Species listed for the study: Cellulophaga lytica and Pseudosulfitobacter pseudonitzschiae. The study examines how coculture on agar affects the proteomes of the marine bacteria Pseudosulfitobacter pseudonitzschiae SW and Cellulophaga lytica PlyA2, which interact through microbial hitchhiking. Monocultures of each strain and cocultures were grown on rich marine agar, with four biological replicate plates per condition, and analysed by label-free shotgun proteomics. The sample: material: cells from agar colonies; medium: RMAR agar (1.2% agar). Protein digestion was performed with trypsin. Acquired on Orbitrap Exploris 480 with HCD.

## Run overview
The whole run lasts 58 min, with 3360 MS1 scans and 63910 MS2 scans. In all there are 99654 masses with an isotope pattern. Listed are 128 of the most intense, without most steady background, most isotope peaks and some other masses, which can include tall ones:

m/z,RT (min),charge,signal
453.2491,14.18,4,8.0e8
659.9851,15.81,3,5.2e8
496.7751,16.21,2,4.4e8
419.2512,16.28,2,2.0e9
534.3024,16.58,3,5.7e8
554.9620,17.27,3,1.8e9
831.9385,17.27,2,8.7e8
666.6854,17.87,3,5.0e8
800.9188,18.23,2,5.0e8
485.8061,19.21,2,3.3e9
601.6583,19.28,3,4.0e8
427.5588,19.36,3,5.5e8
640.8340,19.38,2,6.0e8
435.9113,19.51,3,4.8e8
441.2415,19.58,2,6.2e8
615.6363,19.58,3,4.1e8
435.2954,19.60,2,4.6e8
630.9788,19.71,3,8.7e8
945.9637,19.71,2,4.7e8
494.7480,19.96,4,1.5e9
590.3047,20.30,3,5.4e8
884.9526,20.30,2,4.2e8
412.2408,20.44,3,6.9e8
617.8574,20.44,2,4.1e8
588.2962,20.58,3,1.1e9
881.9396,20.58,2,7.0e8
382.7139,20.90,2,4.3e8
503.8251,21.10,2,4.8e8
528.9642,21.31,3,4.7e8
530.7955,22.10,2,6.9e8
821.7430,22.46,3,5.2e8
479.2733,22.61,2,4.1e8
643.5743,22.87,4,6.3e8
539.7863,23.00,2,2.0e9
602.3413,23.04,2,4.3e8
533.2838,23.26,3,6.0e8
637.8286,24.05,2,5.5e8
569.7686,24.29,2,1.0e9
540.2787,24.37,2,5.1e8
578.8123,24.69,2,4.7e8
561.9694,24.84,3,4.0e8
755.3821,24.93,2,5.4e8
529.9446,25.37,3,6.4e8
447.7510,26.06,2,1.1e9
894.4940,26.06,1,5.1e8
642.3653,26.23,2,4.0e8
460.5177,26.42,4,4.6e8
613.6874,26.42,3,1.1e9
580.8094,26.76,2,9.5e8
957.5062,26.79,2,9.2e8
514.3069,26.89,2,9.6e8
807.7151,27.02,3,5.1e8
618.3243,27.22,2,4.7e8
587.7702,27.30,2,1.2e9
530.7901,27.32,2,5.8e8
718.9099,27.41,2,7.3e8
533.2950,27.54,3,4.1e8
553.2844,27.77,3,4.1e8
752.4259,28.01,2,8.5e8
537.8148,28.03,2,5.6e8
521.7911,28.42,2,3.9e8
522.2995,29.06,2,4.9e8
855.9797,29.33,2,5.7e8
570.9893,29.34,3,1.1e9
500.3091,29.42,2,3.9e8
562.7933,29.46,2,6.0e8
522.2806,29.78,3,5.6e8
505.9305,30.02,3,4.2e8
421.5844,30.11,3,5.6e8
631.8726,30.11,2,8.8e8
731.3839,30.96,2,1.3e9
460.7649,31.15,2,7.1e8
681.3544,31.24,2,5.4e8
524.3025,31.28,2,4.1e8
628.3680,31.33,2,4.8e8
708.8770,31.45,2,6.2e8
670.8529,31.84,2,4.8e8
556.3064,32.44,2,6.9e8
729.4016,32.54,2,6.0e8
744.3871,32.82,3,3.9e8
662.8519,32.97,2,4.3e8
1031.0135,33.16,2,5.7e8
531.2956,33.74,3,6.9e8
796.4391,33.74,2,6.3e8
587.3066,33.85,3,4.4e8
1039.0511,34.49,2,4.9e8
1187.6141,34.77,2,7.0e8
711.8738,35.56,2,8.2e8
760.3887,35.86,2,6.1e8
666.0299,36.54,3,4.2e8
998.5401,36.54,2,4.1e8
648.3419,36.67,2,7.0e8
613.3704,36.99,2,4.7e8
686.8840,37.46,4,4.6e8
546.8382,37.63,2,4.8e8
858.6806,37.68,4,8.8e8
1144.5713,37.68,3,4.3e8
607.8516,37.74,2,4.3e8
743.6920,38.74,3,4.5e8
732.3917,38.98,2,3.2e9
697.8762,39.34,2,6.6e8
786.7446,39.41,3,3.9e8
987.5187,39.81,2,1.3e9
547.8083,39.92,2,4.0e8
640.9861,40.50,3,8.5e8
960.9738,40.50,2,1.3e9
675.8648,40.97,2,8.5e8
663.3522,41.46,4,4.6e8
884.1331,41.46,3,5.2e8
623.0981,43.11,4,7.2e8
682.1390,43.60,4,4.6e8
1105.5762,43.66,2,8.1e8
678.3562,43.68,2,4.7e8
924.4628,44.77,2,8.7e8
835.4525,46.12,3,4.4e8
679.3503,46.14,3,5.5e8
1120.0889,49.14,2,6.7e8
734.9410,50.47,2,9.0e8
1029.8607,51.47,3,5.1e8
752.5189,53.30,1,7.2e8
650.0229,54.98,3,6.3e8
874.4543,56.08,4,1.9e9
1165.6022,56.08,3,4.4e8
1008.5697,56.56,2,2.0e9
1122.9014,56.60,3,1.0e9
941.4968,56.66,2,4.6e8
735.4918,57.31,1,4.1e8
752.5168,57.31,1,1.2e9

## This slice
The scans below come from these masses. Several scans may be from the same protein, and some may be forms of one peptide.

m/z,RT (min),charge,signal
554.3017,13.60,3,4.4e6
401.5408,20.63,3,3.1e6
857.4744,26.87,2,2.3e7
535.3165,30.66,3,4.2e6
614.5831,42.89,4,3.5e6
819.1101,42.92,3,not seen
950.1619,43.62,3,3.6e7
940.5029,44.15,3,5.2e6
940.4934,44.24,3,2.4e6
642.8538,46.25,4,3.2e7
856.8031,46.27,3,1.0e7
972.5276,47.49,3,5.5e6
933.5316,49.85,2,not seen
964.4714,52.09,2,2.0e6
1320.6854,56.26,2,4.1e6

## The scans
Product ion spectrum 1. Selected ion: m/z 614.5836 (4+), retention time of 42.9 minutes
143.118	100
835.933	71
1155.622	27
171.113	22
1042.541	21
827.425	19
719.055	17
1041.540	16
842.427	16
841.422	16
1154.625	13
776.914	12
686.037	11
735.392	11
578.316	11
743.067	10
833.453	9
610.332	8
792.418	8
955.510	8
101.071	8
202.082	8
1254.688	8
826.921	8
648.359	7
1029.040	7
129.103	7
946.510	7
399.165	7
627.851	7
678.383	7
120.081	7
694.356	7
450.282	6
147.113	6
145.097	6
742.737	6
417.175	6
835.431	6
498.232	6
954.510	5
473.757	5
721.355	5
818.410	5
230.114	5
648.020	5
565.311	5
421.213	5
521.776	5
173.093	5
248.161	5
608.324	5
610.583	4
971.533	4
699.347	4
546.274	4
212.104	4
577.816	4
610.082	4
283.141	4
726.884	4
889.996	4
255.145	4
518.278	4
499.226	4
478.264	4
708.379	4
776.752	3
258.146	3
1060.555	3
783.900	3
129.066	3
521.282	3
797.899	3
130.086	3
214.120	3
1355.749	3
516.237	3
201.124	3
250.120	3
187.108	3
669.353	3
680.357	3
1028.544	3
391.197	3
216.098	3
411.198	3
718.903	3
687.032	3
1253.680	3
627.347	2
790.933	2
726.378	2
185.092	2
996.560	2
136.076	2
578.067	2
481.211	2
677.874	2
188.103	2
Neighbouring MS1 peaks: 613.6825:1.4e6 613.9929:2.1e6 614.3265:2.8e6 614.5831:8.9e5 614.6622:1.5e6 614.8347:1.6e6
Marked peaks:
101.071: a2
129.066: b2
129.103: y1-H2O
130.086: y1-NH3
136.076: Imm-Y
147.113: y1
212.104: b3-H2O
230.114: b3
248.161: y2
283.141: b4-H2O
391.197: int(NYL)
473.757: y8²⁺
478.264: y4
518.278: y13³⁺
521.776: y9-H2O²⁺
578.316: y10-H2O²⁺
610.082: parent-H2O⁴⁺
610.332: parent-NH3⁴⁺
610.583: parent-NH3⁴⁺ iso1
648.020: y16³⁺
648.359: y16³⁺ iso1
686.037: y17³⁺
699.347: int(PKENMV)
708.379: y12²⁺
719.055: y18³⁺
721.355: y6
742.737: y19³⁺
743.067: y19³⁺ iso1
776.914: y13²⁺
833.453: y14²⁺
889.996: y15²⁺
946.510: y8
971.533: y16²⁺
1028.544: y17²⁺
1042.541: y9-H2O
1060.555: y9
1155.622: y10-H2O
Candidate: GATAVNYLLHEILNPKENMVTK (near certain)

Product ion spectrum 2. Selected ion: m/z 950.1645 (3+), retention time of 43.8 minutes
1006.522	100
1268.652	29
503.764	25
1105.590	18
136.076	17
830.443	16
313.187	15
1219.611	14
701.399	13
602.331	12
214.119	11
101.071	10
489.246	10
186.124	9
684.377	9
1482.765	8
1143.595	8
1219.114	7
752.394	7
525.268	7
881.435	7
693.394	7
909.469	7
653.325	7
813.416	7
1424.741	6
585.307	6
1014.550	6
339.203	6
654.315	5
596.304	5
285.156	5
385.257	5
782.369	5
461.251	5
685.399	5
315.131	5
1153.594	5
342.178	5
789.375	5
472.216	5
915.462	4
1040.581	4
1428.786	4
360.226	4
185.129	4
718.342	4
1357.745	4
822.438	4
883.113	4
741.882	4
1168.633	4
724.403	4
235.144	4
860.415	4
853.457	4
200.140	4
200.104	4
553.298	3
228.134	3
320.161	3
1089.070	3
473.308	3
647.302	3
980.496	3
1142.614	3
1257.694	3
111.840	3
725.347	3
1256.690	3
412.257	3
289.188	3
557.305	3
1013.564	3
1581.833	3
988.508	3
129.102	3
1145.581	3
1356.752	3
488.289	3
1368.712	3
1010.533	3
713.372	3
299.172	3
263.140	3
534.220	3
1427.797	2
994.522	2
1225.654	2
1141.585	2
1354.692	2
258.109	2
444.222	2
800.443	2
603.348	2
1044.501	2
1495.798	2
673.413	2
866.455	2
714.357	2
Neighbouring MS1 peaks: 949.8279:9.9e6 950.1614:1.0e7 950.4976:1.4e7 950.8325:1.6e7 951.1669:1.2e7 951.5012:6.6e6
Marked peaks: nothing assigned
Candidate: no confident match
Part of the spectrum fits: IAQVMEDNLEYLATLETIDNGKPIR (3+, m/z 949.49): b2 185.129, b3 313.187, y3 385.257, b4 412.257, y10 1142.614, y12 1356.752

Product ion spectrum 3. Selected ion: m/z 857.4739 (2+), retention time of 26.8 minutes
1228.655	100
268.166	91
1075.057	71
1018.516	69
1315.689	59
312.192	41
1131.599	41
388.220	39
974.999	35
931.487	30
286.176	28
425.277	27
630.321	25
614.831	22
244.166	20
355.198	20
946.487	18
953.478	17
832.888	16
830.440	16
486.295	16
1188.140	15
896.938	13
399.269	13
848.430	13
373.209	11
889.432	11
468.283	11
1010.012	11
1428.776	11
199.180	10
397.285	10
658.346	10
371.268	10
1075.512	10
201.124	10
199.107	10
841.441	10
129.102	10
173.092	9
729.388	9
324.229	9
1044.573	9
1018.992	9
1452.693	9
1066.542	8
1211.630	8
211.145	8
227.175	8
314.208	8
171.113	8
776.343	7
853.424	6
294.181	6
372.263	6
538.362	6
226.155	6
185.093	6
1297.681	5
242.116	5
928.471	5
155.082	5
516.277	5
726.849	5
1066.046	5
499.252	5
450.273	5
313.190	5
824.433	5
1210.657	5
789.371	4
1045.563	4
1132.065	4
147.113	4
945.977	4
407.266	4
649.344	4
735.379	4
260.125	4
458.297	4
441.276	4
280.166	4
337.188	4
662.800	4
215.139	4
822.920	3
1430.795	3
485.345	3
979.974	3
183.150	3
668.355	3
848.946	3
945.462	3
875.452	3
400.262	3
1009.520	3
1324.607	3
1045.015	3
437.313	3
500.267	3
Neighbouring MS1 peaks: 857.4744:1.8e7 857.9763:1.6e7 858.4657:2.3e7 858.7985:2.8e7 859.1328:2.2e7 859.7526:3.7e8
Marked peaks:
129.102: y1-H2O
147.113: y1
155.082: b2-H2O
173.092: b2
185.093: int(SP)
199.180: int(II-CO)
201.124: int(IS)
215.139: int(TI)
227.175: int(II)
242.116: int(PGS)
268.166: b3-H2O
286.176: b3
314.208: int(IIS)
388.220: y4
458.297: a5
468.283: b5-H2O
486.295: b5
499.252: y5-NH3
516.277: y5
614.831: y12²⁺
630.321: y6
649.344: y13-H2O²⁺
658.346: y13²⁺
729.388: y7
830.440: y8
931.487: y9
1044.573: y10
1131.599: y11
1210.657: y12-H2O
1211.630: y12-NH3
1228.655: y12
1297.681: y13-H2O
1315.689: y13
1428.776: y14
Candidate: ATIISPSLTTVNQPGSK (near certain)
Another precursor seems to contribute: TPLIISGPVPEGDRHEFNELKPK (3+, m/z 858.46): b2 199.107, y2 244.166, b3 312.192, y3 372.263, b4 425.277, y4 485.345, b5 538.362

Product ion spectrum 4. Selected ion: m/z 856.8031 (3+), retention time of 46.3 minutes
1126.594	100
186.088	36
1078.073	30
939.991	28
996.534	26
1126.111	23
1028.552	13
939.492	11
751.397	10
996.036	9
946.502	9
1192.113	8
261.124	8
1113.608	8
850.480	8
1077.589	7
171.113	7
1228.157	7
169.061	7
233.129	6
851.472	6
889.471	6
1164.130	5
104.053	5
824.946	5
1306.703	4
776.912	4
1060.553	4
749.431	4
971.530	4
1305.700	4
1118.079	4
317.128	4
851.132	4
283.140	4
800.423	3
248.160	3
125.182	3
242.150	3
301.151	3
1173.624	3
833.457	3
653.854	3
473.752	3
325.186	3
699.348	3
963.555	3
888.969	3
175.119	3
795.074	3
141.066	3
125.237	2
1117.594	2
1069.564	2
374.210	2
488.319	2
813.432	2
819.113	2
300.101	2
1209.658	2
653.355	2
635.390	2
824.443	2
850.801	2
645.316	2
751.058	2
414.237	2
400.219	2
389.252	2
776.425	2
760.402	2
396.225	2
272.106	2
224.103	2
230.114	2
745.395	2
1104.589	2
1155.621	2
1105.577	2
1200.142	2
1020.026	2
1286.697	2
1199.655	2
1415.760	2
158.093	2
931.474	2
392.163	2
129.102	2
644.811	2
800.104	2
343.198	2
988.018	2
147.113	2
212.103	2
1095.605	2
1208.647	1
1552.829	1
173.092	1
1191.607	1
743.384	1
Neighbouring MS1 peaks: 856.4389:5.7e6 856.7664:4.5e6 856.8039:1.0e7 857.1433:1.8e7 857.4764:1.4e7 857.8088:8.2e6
Compared with scan 1, the neutral mass is about 113.08 Da heavier. Recurring here: that scan's y2, y8, y8²⁺, y9, y13²⁺, y14²⁺, y16²⁺ and y17²⁺. Moved by the same mass: scan 1's b2 to 242.150 (b3 here), b3 to 343.198 (b4 here).
Marked peaks:
104.053: Imm-M
129.102: y1-H2O
147.113: y1
171.113: b2
212.103: int(GAT-H2O)
230.114: int(GAT)
242.150: b3
248.160: y2
301.151: int(GATA)
325.186: b4-H2O
343.198: b4
396.225: b5-H2O
414.237: b5
473.752: y8²⁺
699.348: int(PKENMV)
776.425: y20³⁺
776.912: y13²⁺
800.104: y21³⁺
819.113: y22³⁺
824.443: y14-H2O²⁺
824.946: y14-NH3²⁺
833.457: y14²⁺
850.801: parent-H2O³⁺
851.132: parent-NH3³⁺
851.472: b16-H2O²⁺
946.502: y8
971.530: y16²⁺
1020.026: y17-NH3²⁺
1028.552: y17²⁺
1060.553: y9
1069.564: y18-NH3²⁺
1078.073: y18²⁺
1104.589: y19-H2O²⁺
1113.608: y19²⁺
1155.621: y10-H2O
1164.130: y20²⁺
1173.624: y10
1199.655: y21²⁺
1228.157: y22²⁺
1415.760: y12
1552.829: y13
Candidate: IGATAVNYLLHEILNPKENMVTK (near certain)
Another precursor seems to contribute: ANMPYITERWPGGMLTNFVTIR (3+, m/z 856.43): y1 175.119, b2 186.088, b3 317.128, y3 389.252, y4 488.319, y5 635.390, y6 749.431, y7 850.480, y11 1208.647, y12 1305.700

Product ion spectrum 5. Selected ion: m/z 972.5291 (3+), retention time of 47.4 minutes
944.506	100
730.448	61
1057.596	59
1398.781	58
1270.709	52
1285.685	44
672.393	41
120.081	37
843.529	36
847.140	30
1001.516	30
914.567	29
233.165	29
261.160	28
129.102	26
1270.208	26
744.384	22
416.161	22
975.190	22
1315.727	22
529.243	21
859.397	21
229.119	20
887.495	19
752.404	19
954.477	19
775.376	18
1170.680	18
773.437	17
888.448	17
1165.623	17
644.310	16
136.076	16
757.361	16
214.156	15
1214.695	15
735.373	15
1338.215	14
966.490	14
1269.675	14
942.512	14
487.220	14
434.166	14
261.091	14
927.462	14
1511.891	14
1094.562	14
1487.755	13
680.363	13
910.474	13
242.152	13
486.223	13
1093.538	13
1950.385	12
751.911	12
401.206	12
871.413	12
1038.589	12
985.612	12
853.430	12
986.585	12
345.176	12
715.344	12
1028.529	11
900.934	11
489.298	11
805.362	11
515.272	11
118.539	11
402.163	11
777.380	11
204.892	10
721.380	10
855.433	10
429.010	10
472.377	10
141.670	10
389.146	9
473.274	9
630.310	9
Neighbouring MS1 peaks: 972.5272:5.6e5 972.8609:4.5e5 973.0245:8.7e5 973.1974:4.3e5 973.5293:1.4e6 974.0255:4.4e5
Marked peaks:
120.081: Imm-F
129.102: y1-H2O
214.156: a2
242.152: b2
401.206: int(AITD)
402.163: int(TDNA)
489.298: y4
515.272: b5
644.310: b6
730.448: y7
735.373: b14-H2O²⁺
744.384: b14²⁺
843.529: y8
855.433: b8-H2O
914.567: y9
985.612: y10
1001.516: b19²⁺
1214.695: y12
1269.675: b12
1315.727: y13
1487.755: b14
Candidate: QIAAMETKPDAIFAITDNAAIGAIQTLK (very likely)

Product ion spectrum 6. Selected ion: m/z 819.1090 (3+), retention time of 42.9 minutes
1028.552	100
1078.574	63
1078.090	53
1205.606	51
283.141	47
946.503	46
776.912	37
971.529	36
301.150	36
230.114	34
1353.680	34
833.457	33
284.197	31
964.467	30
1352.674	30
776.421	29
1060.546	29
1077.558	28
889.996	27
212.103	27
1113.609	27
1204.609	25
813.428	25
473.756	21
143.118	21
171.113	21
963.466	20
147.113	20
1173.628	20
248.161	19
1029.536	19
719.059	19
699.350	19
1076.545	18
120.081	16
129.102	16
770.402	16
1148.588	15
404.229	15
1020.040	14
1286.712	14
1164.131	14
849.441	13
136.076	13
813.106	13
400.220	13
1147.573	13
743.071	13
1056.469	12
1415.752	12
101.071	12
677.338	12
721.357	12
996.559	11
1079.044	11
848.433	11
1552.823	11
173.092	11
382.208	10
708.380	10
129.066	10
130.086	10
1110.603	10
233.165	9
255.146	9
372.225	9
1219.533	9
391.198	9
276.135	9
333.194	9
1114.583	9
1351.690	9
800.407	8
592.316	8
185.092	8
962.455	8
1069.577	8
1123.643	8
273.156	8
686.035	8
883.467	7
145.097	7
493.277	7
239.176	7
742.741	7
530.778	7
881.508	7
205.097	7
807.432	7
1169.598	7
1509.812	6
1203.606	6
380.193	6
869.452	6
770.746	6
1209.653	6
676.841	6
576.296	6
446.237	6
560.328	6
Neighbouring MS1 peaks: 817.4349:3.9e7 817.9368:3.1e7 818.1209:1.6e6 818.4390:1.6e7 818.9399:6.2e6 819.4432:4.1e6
Same neutral mass as scan 1, in a different charge state and at about the same time. Recurring here: scan 1's y9, y12²⁺, y13²⁺, y14²⁺, y15²⁺, y16²⁺, y17²⁺ and y19³⁺.
Marked peaks:
101.071: a2
129.066: b2
129.102: y1-H2O
130.086: y1-NH3
136.076: Imm-Y
143.118: int(AV-CO)
145.097: int(AT-CO)
147.113: y1
171.113: int(AV)
173.092: int(AT)
212.103: b3-H2O
230.114: b3
248.161: y2
273.156: a4
283.141: b4-H2O
301.150: b4
372.225: a5
380.193: int(LHE)
382.208: b5-H2O
391.198: int(NYL)
400.220: b5
473.756: y8²⁺
493.277: int(LLHE)
530.778: y9²⁺
576.296: b11-H2O²⁺
592.316: y5
699.350: int(PKENMV)
708.380: y12²⁺
721.357: y6
742.741: y19³⁺
743.071: y19³⁺ iso1
776.421: y20³⁺
776.912: y13²⁺
813.106: parent-H2O³⁺
813.428: parent-NH3³⁺
833.457: y14²⁺
849.441: y7
889.996: y15²⁺
946.503: y8
971.529: y16²⁺
1020.040: y17-NH3²⁺
1028.552: y17²⁺
1060.546: y9
1069.577: y18-NH3²⁺
1078.090: y18²⁺
1113.609: y19²⁺
1164.131: y20²⁺
1169.598: b11
1173.628: y10
1286.712: y11
1415.752: y12
1509.812: b14
1552.823: y13
Candidate: GATAVNYLLHEILNPKENMVTK (near certain)

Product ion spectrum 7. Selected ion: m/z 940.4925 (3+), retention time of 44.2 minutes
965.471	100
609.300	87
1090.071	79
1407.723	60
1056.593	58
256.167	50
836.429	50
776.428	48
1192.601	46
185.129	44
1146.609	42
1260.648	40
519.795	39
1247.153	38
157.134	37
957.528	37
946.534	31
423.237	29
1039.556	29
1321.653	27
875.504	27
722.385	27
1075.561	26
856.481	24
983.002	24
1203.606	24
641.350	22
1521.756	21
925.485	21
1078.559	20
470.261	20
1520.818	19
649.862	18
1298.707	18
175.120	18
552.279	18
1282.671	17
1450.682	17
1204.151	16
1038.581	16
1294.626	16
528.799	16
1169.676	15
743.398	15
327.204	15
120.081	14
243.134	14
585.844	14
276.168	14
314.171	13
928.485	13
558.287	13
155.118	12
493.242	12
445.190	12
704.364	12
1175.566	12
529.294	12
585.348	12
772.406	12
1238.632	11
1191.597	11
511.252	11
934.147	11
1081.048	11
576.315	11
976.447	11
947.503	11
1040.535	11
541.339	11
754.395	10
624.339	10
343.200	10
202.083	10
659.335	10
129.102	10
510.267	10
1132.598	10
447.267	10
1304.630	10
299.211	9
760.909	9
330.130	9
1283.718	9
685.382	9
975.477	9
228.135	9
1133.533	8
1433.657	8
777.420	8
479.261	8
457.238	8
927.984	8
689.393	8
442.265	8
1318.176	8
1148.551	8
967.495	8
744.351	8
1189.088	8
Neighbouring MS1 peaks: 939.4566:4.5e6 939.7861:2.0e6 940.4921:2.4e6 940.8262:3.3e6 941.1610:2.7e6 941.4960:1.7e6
Marked peaks:
120.081: Imm-F
157.134: a2
175.120: y1
185.129: b2
202.083: int(SN)
228.135: int(NI)
243.134: int(LE)
256.167: b3
299.211: a4
327.204: b4
343.200: int(LAAS)
442.265: int(NITL)
447.267: y4
510.267: b6-H2O
511.252: b6-NH3
529.294: y10-H2O²⁺
576.315: y5
624.339: b7-NH3
641.350: b7
689.393: y6
704.364: y13²⁺
760.909: y14²⁺
776.428: y7
875.504: y8
925.485: y17²⁺
946.534: y9
983.002: y18²⁺
1039.556: y19²⁺
1075.561: y10
1081.048: y20-H2O²⁺
1090.071: y20²⁺
1146.609: y11
1203.606: y22²⁺
1238.632: y23-NH3²⁺
1247.153: y23²⁺
1260.648: y12
1282.671: y24²⁺
1318.176: y25²⁺
1407.723: y13
1520.818: y14
Candidate: ALAASNITLDDTLIFNAEAVSLESGKR (very likely)

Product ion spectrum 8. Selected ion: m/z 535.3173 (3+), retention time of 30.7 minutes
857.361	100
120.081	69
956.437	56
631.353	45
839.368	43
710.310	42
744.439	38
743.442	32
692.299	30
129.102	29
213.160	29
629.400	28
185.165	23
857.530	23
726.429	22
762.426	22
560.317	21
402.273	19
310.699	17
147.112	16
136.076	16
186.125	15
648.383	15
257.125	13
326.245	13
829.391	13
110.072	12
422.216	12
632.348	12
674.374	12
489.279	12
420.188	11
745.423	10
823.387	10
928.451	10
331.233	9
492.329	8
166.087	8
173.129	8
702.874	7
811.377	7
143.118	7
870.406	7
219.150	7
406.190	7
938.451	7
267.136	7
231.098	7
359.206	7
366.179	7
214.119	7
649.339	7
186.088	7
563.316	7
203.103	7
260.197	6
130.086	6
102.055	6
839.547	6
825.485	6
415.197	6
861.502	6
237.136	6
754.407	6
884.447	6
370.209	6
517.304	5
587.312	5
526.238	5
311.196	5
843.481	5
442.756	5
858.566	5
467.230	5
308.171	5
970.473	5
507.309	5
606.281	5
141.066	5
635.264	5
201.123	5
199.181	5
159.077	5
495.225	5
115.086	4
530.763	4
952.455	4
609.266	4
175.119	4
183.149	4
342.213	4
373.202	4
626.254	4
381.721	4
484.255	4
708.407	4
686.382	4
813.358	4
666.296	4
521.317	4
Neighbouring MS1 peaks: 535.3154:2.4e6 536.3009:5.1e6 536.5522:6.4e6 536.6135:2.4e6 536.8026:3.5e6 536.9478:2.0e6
Marked peaks:
110.072: Imm-H
129.102: y1-H2O
130.086: y1-NH3
143.118: a2
147.112: y1
260.197: y2
308.171: b3
331.233: y3
373.202: b7-NH3²⁺
381.721: b7²⁺
402.273: y4
422.216: b4
629.400: y7
631.353: b6-NH3
648.383: b6
743.442: y8
762.426: b7
825.485: y9-NH3
843.481: b8-H2O
861.502: b8
Candidate: GIHNLINVNGGIAALK (near certain)
Another precursor seems to contribute: IVILAAGIGSR (2+, m/z 535.34): y1 175.119, b2 213.160, b3 326.245, y5 489.279, y6 560.317, y8 744.439

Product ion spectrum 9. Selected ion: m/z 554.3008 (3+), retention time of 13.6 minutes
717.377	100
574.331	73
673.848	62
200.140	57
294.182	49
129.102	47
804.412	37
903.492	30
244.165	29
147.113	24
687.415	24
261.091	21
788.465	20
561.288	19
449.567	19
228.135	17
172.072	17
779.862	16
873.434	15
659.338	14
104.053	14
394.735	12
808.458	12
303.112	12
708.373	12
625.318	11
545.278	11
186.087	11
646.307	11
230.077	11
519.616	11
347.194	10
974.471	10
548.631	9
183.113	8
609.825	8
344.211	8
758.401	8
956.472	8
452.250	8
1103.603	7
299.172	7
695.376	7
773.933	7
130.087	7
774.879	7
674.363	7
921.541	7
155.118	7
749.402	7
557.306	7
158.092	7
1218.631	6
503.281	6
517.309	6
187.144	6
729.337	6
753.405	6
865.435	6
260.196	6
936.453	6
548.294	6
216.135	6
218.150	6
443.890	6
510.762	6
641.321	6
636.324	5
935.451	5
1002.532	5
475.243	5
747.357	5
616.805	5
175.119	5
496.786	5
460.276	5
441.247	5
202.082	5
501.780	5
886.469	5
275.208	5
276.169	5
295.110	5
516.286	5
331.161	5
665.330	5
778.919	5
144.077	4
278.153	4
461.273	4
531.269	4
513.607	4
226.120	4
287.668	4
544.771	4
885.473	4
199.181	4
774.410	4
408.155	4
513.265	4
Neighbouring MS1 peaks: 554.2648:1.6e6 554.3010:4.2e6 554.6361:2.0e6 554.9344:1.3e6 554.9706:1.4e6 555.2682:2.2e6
Marked peaks:
129.102: y1-H2O
130.087: y1-NH3
147.113: y1
200.140: a2
216.135: int(SK)
228.135: b2
275.208: y2
287.668: y5²⁺
331.161: int(SKD)
344.211: y6²⁺
394.735: y7²⁺
452.250: y8²⁺
501.780: y9²⁺
516.286: y14³⁺
517.309: y4
548.294: parent-H2O³⁺
548.631: parent-NH3³⁺
557.306: y5-NH3
574.331: y5
609.825: y11²⁺
641.321: b6-H2O
659.338: b6
687.415: y6
708.373: y13-H2O²⁺
717.377: y13²⁺
758.401: b7
773.933: y14²⁺
788.465: y7
873.434: b8
885.473: y8-H2O
886.469: y8-NH3
903.492: y8
956.472: b9-H2O
974.471: b9
1103.603: y10
1218.631: y11
Candidate: NLSKDTVDTLGNQKK (near certain)
Another precursor seems to contribute: NGMSGAEIAEK (2+, m/z 553.76): b2 172.072, b3 303.112, y3 347.194, y4 460.276, y8 804.412, y9 935.451

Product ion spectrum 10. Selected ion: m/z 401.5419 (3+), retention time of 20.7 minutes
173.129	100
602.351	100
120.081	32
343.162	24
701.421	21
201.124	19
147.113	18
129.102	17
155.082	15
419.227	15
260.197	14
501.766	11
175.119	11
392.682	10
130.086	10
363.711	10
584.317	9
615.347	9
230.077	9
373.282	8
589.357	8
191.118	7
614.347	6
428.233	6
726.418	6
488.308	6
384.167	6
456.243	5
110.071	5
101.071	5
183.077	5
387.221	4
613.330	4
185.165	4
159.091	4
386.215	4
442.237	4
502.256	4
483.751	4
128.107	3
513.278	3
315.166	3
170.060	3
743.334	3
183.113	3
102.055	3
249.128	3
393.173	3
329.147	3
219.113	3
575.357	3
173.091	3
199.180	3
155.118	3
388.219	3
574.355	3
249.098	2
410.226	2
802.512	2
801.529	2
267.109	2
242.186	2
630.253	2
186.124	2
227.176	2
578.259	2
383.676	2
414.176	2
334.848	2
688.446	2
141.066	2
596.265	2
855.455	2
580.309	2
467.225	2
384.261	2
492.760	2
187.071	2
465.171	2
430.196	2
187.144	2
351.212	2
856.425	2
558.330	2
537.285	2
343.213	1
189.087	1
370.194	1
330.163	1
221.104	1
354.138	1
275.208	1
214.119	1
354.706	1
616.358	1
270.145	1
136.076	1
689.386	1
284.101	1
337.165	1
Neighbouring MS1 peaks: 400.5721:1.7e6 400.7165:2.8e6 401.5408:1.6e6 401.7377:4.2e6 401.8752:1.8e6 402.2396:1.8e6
Marked peaks:
102.055: a1
110.071: Imm-H
120.081: Imm-F
129.102: y1-H2O
130.086: y1-NH3
147.113: y1
173.091: a2
183.077: b2-H2O
187.144: y3²⁺
242.186: y2-H2O
260.197: y2
330.163: int(SEL)
334.848: y8³⁺
354.706: y6-H2O²⁺
363.711: y6²⁺
373.282: y3
414.176: int(FEH)
419.227: y7-H2O²⁺
428.233: y7²⁺
467.225: int(HSEL)
492.760: y8-H2O²⁺
501.766: y8²⁺
537.285: y9²⁺
589.357: y5
726.418: y6
855.455: y7
Candidate: EAFEHSELLK (near certain)
Another precursor seems to contribute: TVNDLLK (2+, m/z 401.74): b2 201.124, b3 315.166, b4 430.196, y4 488.308, y5 602.351, y6 701.421

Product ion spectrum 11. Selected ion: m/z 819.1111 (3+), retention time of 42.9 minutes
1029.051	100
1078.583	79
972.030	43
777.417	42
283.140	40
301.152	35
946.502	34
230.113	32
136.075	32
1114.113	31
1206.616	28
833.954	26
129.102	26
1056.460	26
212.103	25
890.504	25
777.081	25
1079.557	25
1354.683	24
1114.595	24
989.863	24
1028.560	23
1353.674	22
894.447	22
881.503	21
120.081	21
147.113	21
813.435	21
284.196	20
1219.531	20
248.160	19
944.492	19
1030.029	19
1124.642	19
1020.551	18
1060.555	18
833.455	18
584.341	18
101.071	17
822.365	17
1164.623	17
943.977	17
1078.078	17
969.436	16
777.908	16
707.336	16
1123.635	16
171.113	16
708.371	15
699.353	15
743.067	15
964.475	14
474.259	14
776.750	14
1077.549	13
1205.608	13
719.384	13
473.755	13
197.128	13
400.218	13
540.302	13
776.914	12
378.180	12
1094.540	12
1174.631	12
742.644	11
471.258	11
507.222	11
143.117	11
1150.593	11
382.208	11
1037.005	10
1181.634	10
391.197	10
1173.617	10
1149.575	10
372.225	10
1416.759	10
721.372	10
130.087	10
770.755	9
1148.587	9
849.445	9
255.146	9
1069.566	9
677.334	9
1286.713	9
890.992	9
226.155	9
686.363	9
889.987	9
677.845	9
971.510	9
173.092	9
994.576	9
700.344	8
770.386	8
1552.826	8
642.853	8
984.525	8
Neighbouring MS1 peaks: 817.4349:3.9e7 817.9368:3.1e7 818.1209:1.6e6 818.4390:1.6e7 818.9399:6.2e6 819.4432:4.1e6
The same neutral mass as scan 1, in a different charge state and at about the same time. Shared peaks include scan 1's y8, y8²⁺, y9, y12²⁺, y13²⁺, y14²⁺, y15²⁺ and y17²⁺.
Marked peaks:
101.071: a2
129.102: y1-H2O
130.087: y1-NH3
136.075: Imm-Y
147.113: y1
212.103: b3-H2O
230.113: b3
248.160: y2
283.140: b4-H2O
301.152: b4
372.225: a5
382.208: b5-H2O
391.197: int(NYL)
400.218: b5
473.755: y8²⁺
474.259: y8²⁺ iso1
677.334: b7
699.353: int(PKENMV)
708.371: y12²⁺
776.914: y13²⁺
813.435: parent-NH3³⁺
833.455: y14²⁺
833.954: y14²⁺ iso1
849.445: y7
889.987: y15²⁺
946.502: y8
971.510: y16²⁺
1028.560: y17²⁺
1060.555: y9
1069.566: y18-NH3²⁺
1078.078: y18²⁺
1173.617: y10
1286.713: y11
1552.826: y13
Candidate: GATAVNYLLHEILNPKENMVTK (near certain)

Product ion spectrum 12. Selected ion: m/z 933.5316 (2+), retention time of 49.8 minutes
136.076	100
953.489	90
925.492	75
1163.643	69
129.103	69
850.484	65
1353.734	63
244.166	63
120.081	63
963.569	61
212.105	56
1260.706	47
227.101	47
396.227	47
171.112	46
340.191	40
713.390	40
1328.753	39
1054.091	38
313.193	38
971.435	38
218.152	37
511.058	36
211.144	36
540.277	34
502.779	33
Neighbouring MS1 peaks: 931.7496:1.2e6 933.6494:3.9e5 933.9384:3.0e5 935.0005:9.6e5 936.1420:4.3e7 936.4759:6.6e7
Relative to scan 4, the neutral mass is about 702.34 Da lighter. Recurring here: that scan's b2. Moved by the same mass: scan 4's y8 to 244.166 (y2 here), y13 to 850.484 (y7 here).
Marked peaks:
129.103: y1-H2O
136.076: Imm-Y
171.112: b2
244.166: y2
396.227: b5-H2O
850.484: y7
963.569: y8
1353.734: y11
Candidate: IGATAVNYLLHEILNPK (very likely)

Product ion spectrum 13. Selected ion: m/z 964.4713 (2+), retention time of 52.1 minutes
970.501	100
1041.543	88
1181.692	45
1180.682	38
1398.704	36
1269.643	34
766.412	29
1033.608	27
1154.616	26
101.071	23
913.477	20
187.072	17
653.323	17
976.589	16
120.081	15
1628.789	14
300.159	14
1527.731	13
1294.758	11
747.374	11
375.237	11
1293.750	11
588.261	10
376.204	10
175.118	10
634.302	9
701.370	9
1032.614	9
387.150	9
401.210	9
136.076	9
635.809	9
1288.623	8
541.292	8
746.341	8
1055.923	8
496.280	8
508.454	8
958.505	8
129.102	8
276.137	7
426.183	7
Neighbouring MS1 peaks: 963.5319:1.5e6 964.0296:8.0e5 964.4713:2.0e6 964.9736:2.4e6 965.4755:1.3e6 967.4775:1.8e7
Marked peaks:
120.081: Imm-F
136.076: Imm-Y
175.118: y1
187.072: b2
276.137: int(AGF)
300.159: b3
375.237: y3
401.210: b4
653.323: y5
766.412: y6
913.477: y7
970.501: y8
1041.543: y9
1154.616: y10
1269.643: y11
1398.704: y12
1527.731: y13
1628.789: y14
Candidate: GEITEEDLAGFLYDSLR (near certain)

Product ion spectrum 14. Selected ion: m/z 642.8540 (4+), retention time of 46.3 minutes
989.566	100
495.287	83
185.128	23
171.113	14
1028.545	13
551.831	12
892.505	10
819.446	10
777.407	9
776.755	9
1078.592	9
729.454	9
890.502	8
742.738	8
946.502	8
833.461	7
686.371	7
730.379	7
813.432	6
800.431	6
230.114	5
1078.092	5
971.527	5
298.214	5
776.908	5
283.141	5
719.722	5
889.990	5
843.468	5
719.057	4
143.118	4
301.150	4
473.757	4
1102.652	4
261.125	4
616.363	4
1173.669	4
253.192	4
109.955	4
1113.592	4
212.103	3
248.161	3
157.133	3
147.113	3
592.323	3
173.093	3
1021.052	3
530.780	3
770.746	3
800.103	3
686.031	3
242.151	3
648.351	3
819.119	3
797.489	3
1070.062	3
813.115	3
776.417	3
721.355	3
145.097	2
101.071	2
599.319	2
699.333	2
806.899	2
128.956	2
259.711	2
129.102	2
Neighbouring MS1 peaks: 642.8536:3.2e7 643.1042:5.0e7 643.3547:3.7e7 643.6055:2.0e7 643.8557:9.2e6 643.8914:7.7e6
Same neutral mass as scan 4, at another charge and at about the same time. Recurring here: scan 4's y14²⁺, y16²⁺, y17²⁺, y18²⁺, y19²⁺, y20³⁺, y21³⁺ and y22³⁺.
Marked peaks:
129.102: y1-H2O
143.118: a2
147.113: y1
171.113: b2
212.103: int(GAT-H2O)
230.114: int(GAT)
242.151: b3
248.161: y2
301.150: int(GATA)
473.757: y8²⁺
495.287: b6-H2O
530.780: y9²⁺
592.323: y5
686.031: y17³⁺
686.371: y17³⁺ iso1
719.057: y18³⁺
721.355: y6
742.738: y19³⁺
776.417: y20³⁺
776.908: y13²⁺
777.407: y13²⁺ iso1
800.103: y21³⁺
800.431: y21³⁺ iso1
819.119: y22³⁺
833.461: y14²⁺
889.990: y15²⁺
946.502: y8
971.527: y16²⁺
1028.545: y17²⁺
1078.092: y18²⁺
1078.592: y18²⁺ iso1
1113.592: y19²⁺
Candidate: IGATAVNYLLHEILNPKENMVTK (near certain)

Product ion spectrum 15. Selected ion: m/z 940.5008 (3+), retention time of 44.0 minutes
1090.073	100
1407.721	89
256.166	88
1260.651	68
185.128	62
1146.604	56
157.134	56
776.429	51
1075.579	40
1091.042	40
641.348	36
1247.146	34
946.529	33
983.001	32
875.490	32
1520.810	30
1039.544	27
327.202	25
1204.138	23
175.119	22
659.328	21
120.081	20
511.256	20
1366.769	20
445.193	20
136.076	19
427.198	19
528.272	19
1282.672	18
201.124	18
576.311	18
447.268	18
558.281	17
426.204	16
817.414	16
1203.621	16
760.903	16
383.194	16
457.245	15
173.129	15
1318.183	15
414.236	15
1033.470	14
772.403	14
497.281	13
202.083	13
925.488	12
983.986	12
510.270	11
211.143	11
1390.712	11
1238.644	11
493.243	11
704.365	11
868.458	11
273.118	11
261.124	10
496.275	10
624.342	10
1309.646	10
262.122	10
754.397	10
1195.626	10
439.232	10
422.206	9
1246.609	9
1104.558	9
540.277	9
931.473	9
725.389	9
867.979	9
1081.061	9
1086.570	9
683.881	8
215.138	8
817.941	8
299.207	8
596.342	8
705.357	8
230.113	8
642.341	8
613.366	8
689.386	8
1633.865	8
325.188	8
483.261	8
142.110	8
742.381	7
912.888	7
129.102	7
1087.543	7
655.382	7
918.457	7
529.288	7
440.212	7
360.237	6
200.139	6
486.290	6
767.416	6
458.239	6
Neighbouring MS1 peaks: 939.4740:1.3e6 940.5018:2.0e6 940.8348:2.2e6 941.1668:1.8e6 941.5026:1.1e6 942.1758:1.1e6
Same precursor as scan 7 and at about the same time. Shared peaks include that scan's y17²⁺, y18²⁺, y19²⁺, y20²⁺, y22²⁺, y23²⁺, y24²⁺ and y25²⁺.
Marked peaks:
120.081: Imm-F
157.134: a2
173.129: int(SL-CO)
175.119: y1
185.128: b2
201.124: int(SL)
202.083: int(SN)
215.138: int(IT)
230.113: int(AAS)
256.166: b3
273.118: int(ASN)
299.207: a4
327.202: b4
360.237: y3
414.236: b5
445.193: int(TLDD)
447.268: y4
510.270: b6-H2O
511.256: b6-NH3
528.272: b6
529.288: y10-H2O²⁺
576.311: y5
624.342: b7-NH3
689.386: y6
704.365: y13²⁺
725.389: b8-NH3
760.903: y14²⁺
776.429: y7
867.979: y16²⁺
875.490: y8
925.488: y17²⁺
946.529: y9
983.001: y18²⁺
1039.544: y19²⁺
1075.579: y10
1081.061: y20-H2O²⁺
1090.073: y20²⁺
1146.604: y11
1203.621: y22²⁺
1238.644: y23-NH3²⁺
1247.146: y23²⁺
1260.651: y12
1282.672: y24²⁺
1318.183: y25²⁺
1390.712: y13-NH3
1407.721: y13
1520.810: y14
1633.865: y15
Candidate: ALAASNITLDDTLIFNAEAVSLESGKR (near certain)

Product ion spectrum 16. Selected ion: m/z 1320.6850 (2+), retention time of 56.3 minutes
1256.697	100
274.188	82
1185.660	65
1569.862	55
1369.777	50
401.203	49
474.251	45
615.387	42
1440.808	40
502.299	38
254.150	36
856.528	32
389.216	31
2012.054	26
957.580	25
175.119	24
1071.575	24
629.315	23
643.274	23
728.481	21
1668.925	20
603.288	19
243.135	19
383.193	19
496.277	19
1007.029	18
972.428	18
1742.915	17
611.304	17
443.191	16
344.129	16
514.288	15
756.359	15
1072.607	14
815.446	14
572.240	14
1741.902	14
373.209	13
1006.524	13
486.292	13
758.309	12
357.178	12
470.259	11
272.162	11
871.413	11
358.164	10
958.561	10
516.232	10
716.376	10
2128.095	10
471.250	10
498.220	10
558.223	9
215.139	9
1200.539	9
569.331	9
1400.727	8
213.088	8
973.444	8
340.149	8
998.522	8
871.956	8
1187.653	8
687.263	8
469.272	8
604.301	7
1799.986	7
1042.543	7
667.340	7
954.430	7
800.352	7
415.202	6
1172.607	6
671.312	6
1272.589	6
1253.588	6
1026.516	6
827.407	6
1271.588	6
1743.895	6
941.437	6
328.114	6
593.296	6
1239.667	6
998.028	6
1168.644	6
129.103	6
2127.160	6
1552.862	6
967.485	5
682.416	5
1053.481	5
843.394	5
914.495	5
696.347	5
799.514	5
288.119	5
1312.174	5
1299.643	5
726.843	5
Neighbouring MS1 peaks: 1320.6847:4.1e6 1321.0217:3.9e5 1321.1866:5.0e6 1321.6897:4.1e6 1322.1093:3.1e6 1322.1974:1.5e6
Marked peaks:
175.119: y1
213.088: int(DP)
215.139: int(TI)
243.135: int(IE)
254.150: b3-H2O
272.162: b3
274.188: y2
328.114: int(DPD)
340.149: int(ELD-H2O)
344.129: int(PDM)
358.164: int(ELD)
373.209: a4
383.193: b4-H2O
389.216: y3
401.203: b4
486.292: a5
496.277: b5-H2O
502.299: y4
514.288: b5
572.240: int(PDMVE)
611.304: b6-H2O
615.387: y5
629.315: b6
643.274: int(PDMVEA)
728.481: y6
799.514: y7
856.528: y8
954.430: b9-H2O
957.580: y9
972.428: b9
998.028: y19-NH3²⁺
998.522: y19-NH3²⁺ iso1
1006.524: y19²⁺
1007.029: y19²⁺ iso1
1053.481: b10-H2O
1168.644: y11-NH3
1185.660: y11
1200.539: b11
1239.667: y12-NH3
1253.588: b12-H2O
1256.697: y12
1271.588: b12
1272.589: b12 iso1
1312.174: parent-NH3²⁺
1369.777: y13
1440.808: y14
1552.862: y15-NH3
1569.862: y15
1668.925: y16
1799.986: y17
2012.054: y19
Candidate: GTIELDPDMVEALANNTGAIILDVR (near certain)

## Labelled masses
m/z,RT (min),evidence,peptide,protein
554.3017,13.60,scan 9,NLSKDTVDTLGNQKK,Beta-lactamase domain protein (F0RF71)
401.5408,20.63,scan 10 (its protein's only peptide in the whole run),EAFEHSELLK,RNA-binding S4 domain protein (F0RIB1) (rests on one peptide)
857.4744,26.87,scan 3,ATIISPSLTTVNQPGSK,"Transcriptional regulator, LacI family (F0RBS2)"
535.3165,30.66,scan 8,GIHNLINVNGGIAALK,Beta-lactamase domain protein (F0RF71)
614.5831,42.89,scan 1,GATAVNYLLHEILNPKENMVTK,"Transcriptional regulator, LacI family (F0RBS2)"
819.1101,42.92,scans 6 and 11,GATAVNYLLHEILNPKENMVTK,"Transcriptional regulator, LacI family (F0RBS2)"
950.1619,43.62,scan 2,unknown,-
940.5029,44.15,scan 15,ALAASNITLDDTLIFNAEAVSLESGKR,"Transcriptional regulator, LacI family (F0RBS2)"
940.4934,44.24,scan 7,ALAASNITLDDTLIFNAEAVSLESGKR,"Transcriptional regulator, LacI family (F0RBS2)"
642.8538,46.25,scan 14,IGATAVNYLLHEILNPKENMVTK,"Transcriptional regulator, LacI family (F0RBS2)"
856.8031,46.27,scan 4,IGATAVNYLLHEILNPKENMVTK,"Transcriptional regulator, LacI family (F0RBS2)"
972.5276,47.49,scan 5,QIAAMETKPDAIFAITDNAAIGAIQTLK,"Transcriptional regulator, LacI family (F0RBS2)"
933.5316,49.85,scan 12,IGATAVNYLLHEILNPK,"Transcriptional regulator, LacI family (F0RBS2)"
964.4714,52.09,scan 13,GEITEEDLAGFLYDSLR,Beta-lactamase domain protein (F0RF71)
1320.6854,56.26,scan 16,GTIELDPDMVEALANNTGAIILDVR,Beta-lactamase domain protein (F0RF71)

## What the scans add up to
- Scans 1, 3, 4, 5, 6, 7, 11, 12, 14 and 15: 6 peptides of Transcriptional regulator, LacI family (Celly_0704, F0RBS2). These scans cover residues 207-233, 237-264 and 285-324 of its 341 residues.
- Scans 8, 9, 13 and 16: 4 peptides of Beta-lactamase domain protein (Celly_3271, F0RF71). These scans cover residues 150-166, 191-205, 255-279 and 438-453 of its 468 residues.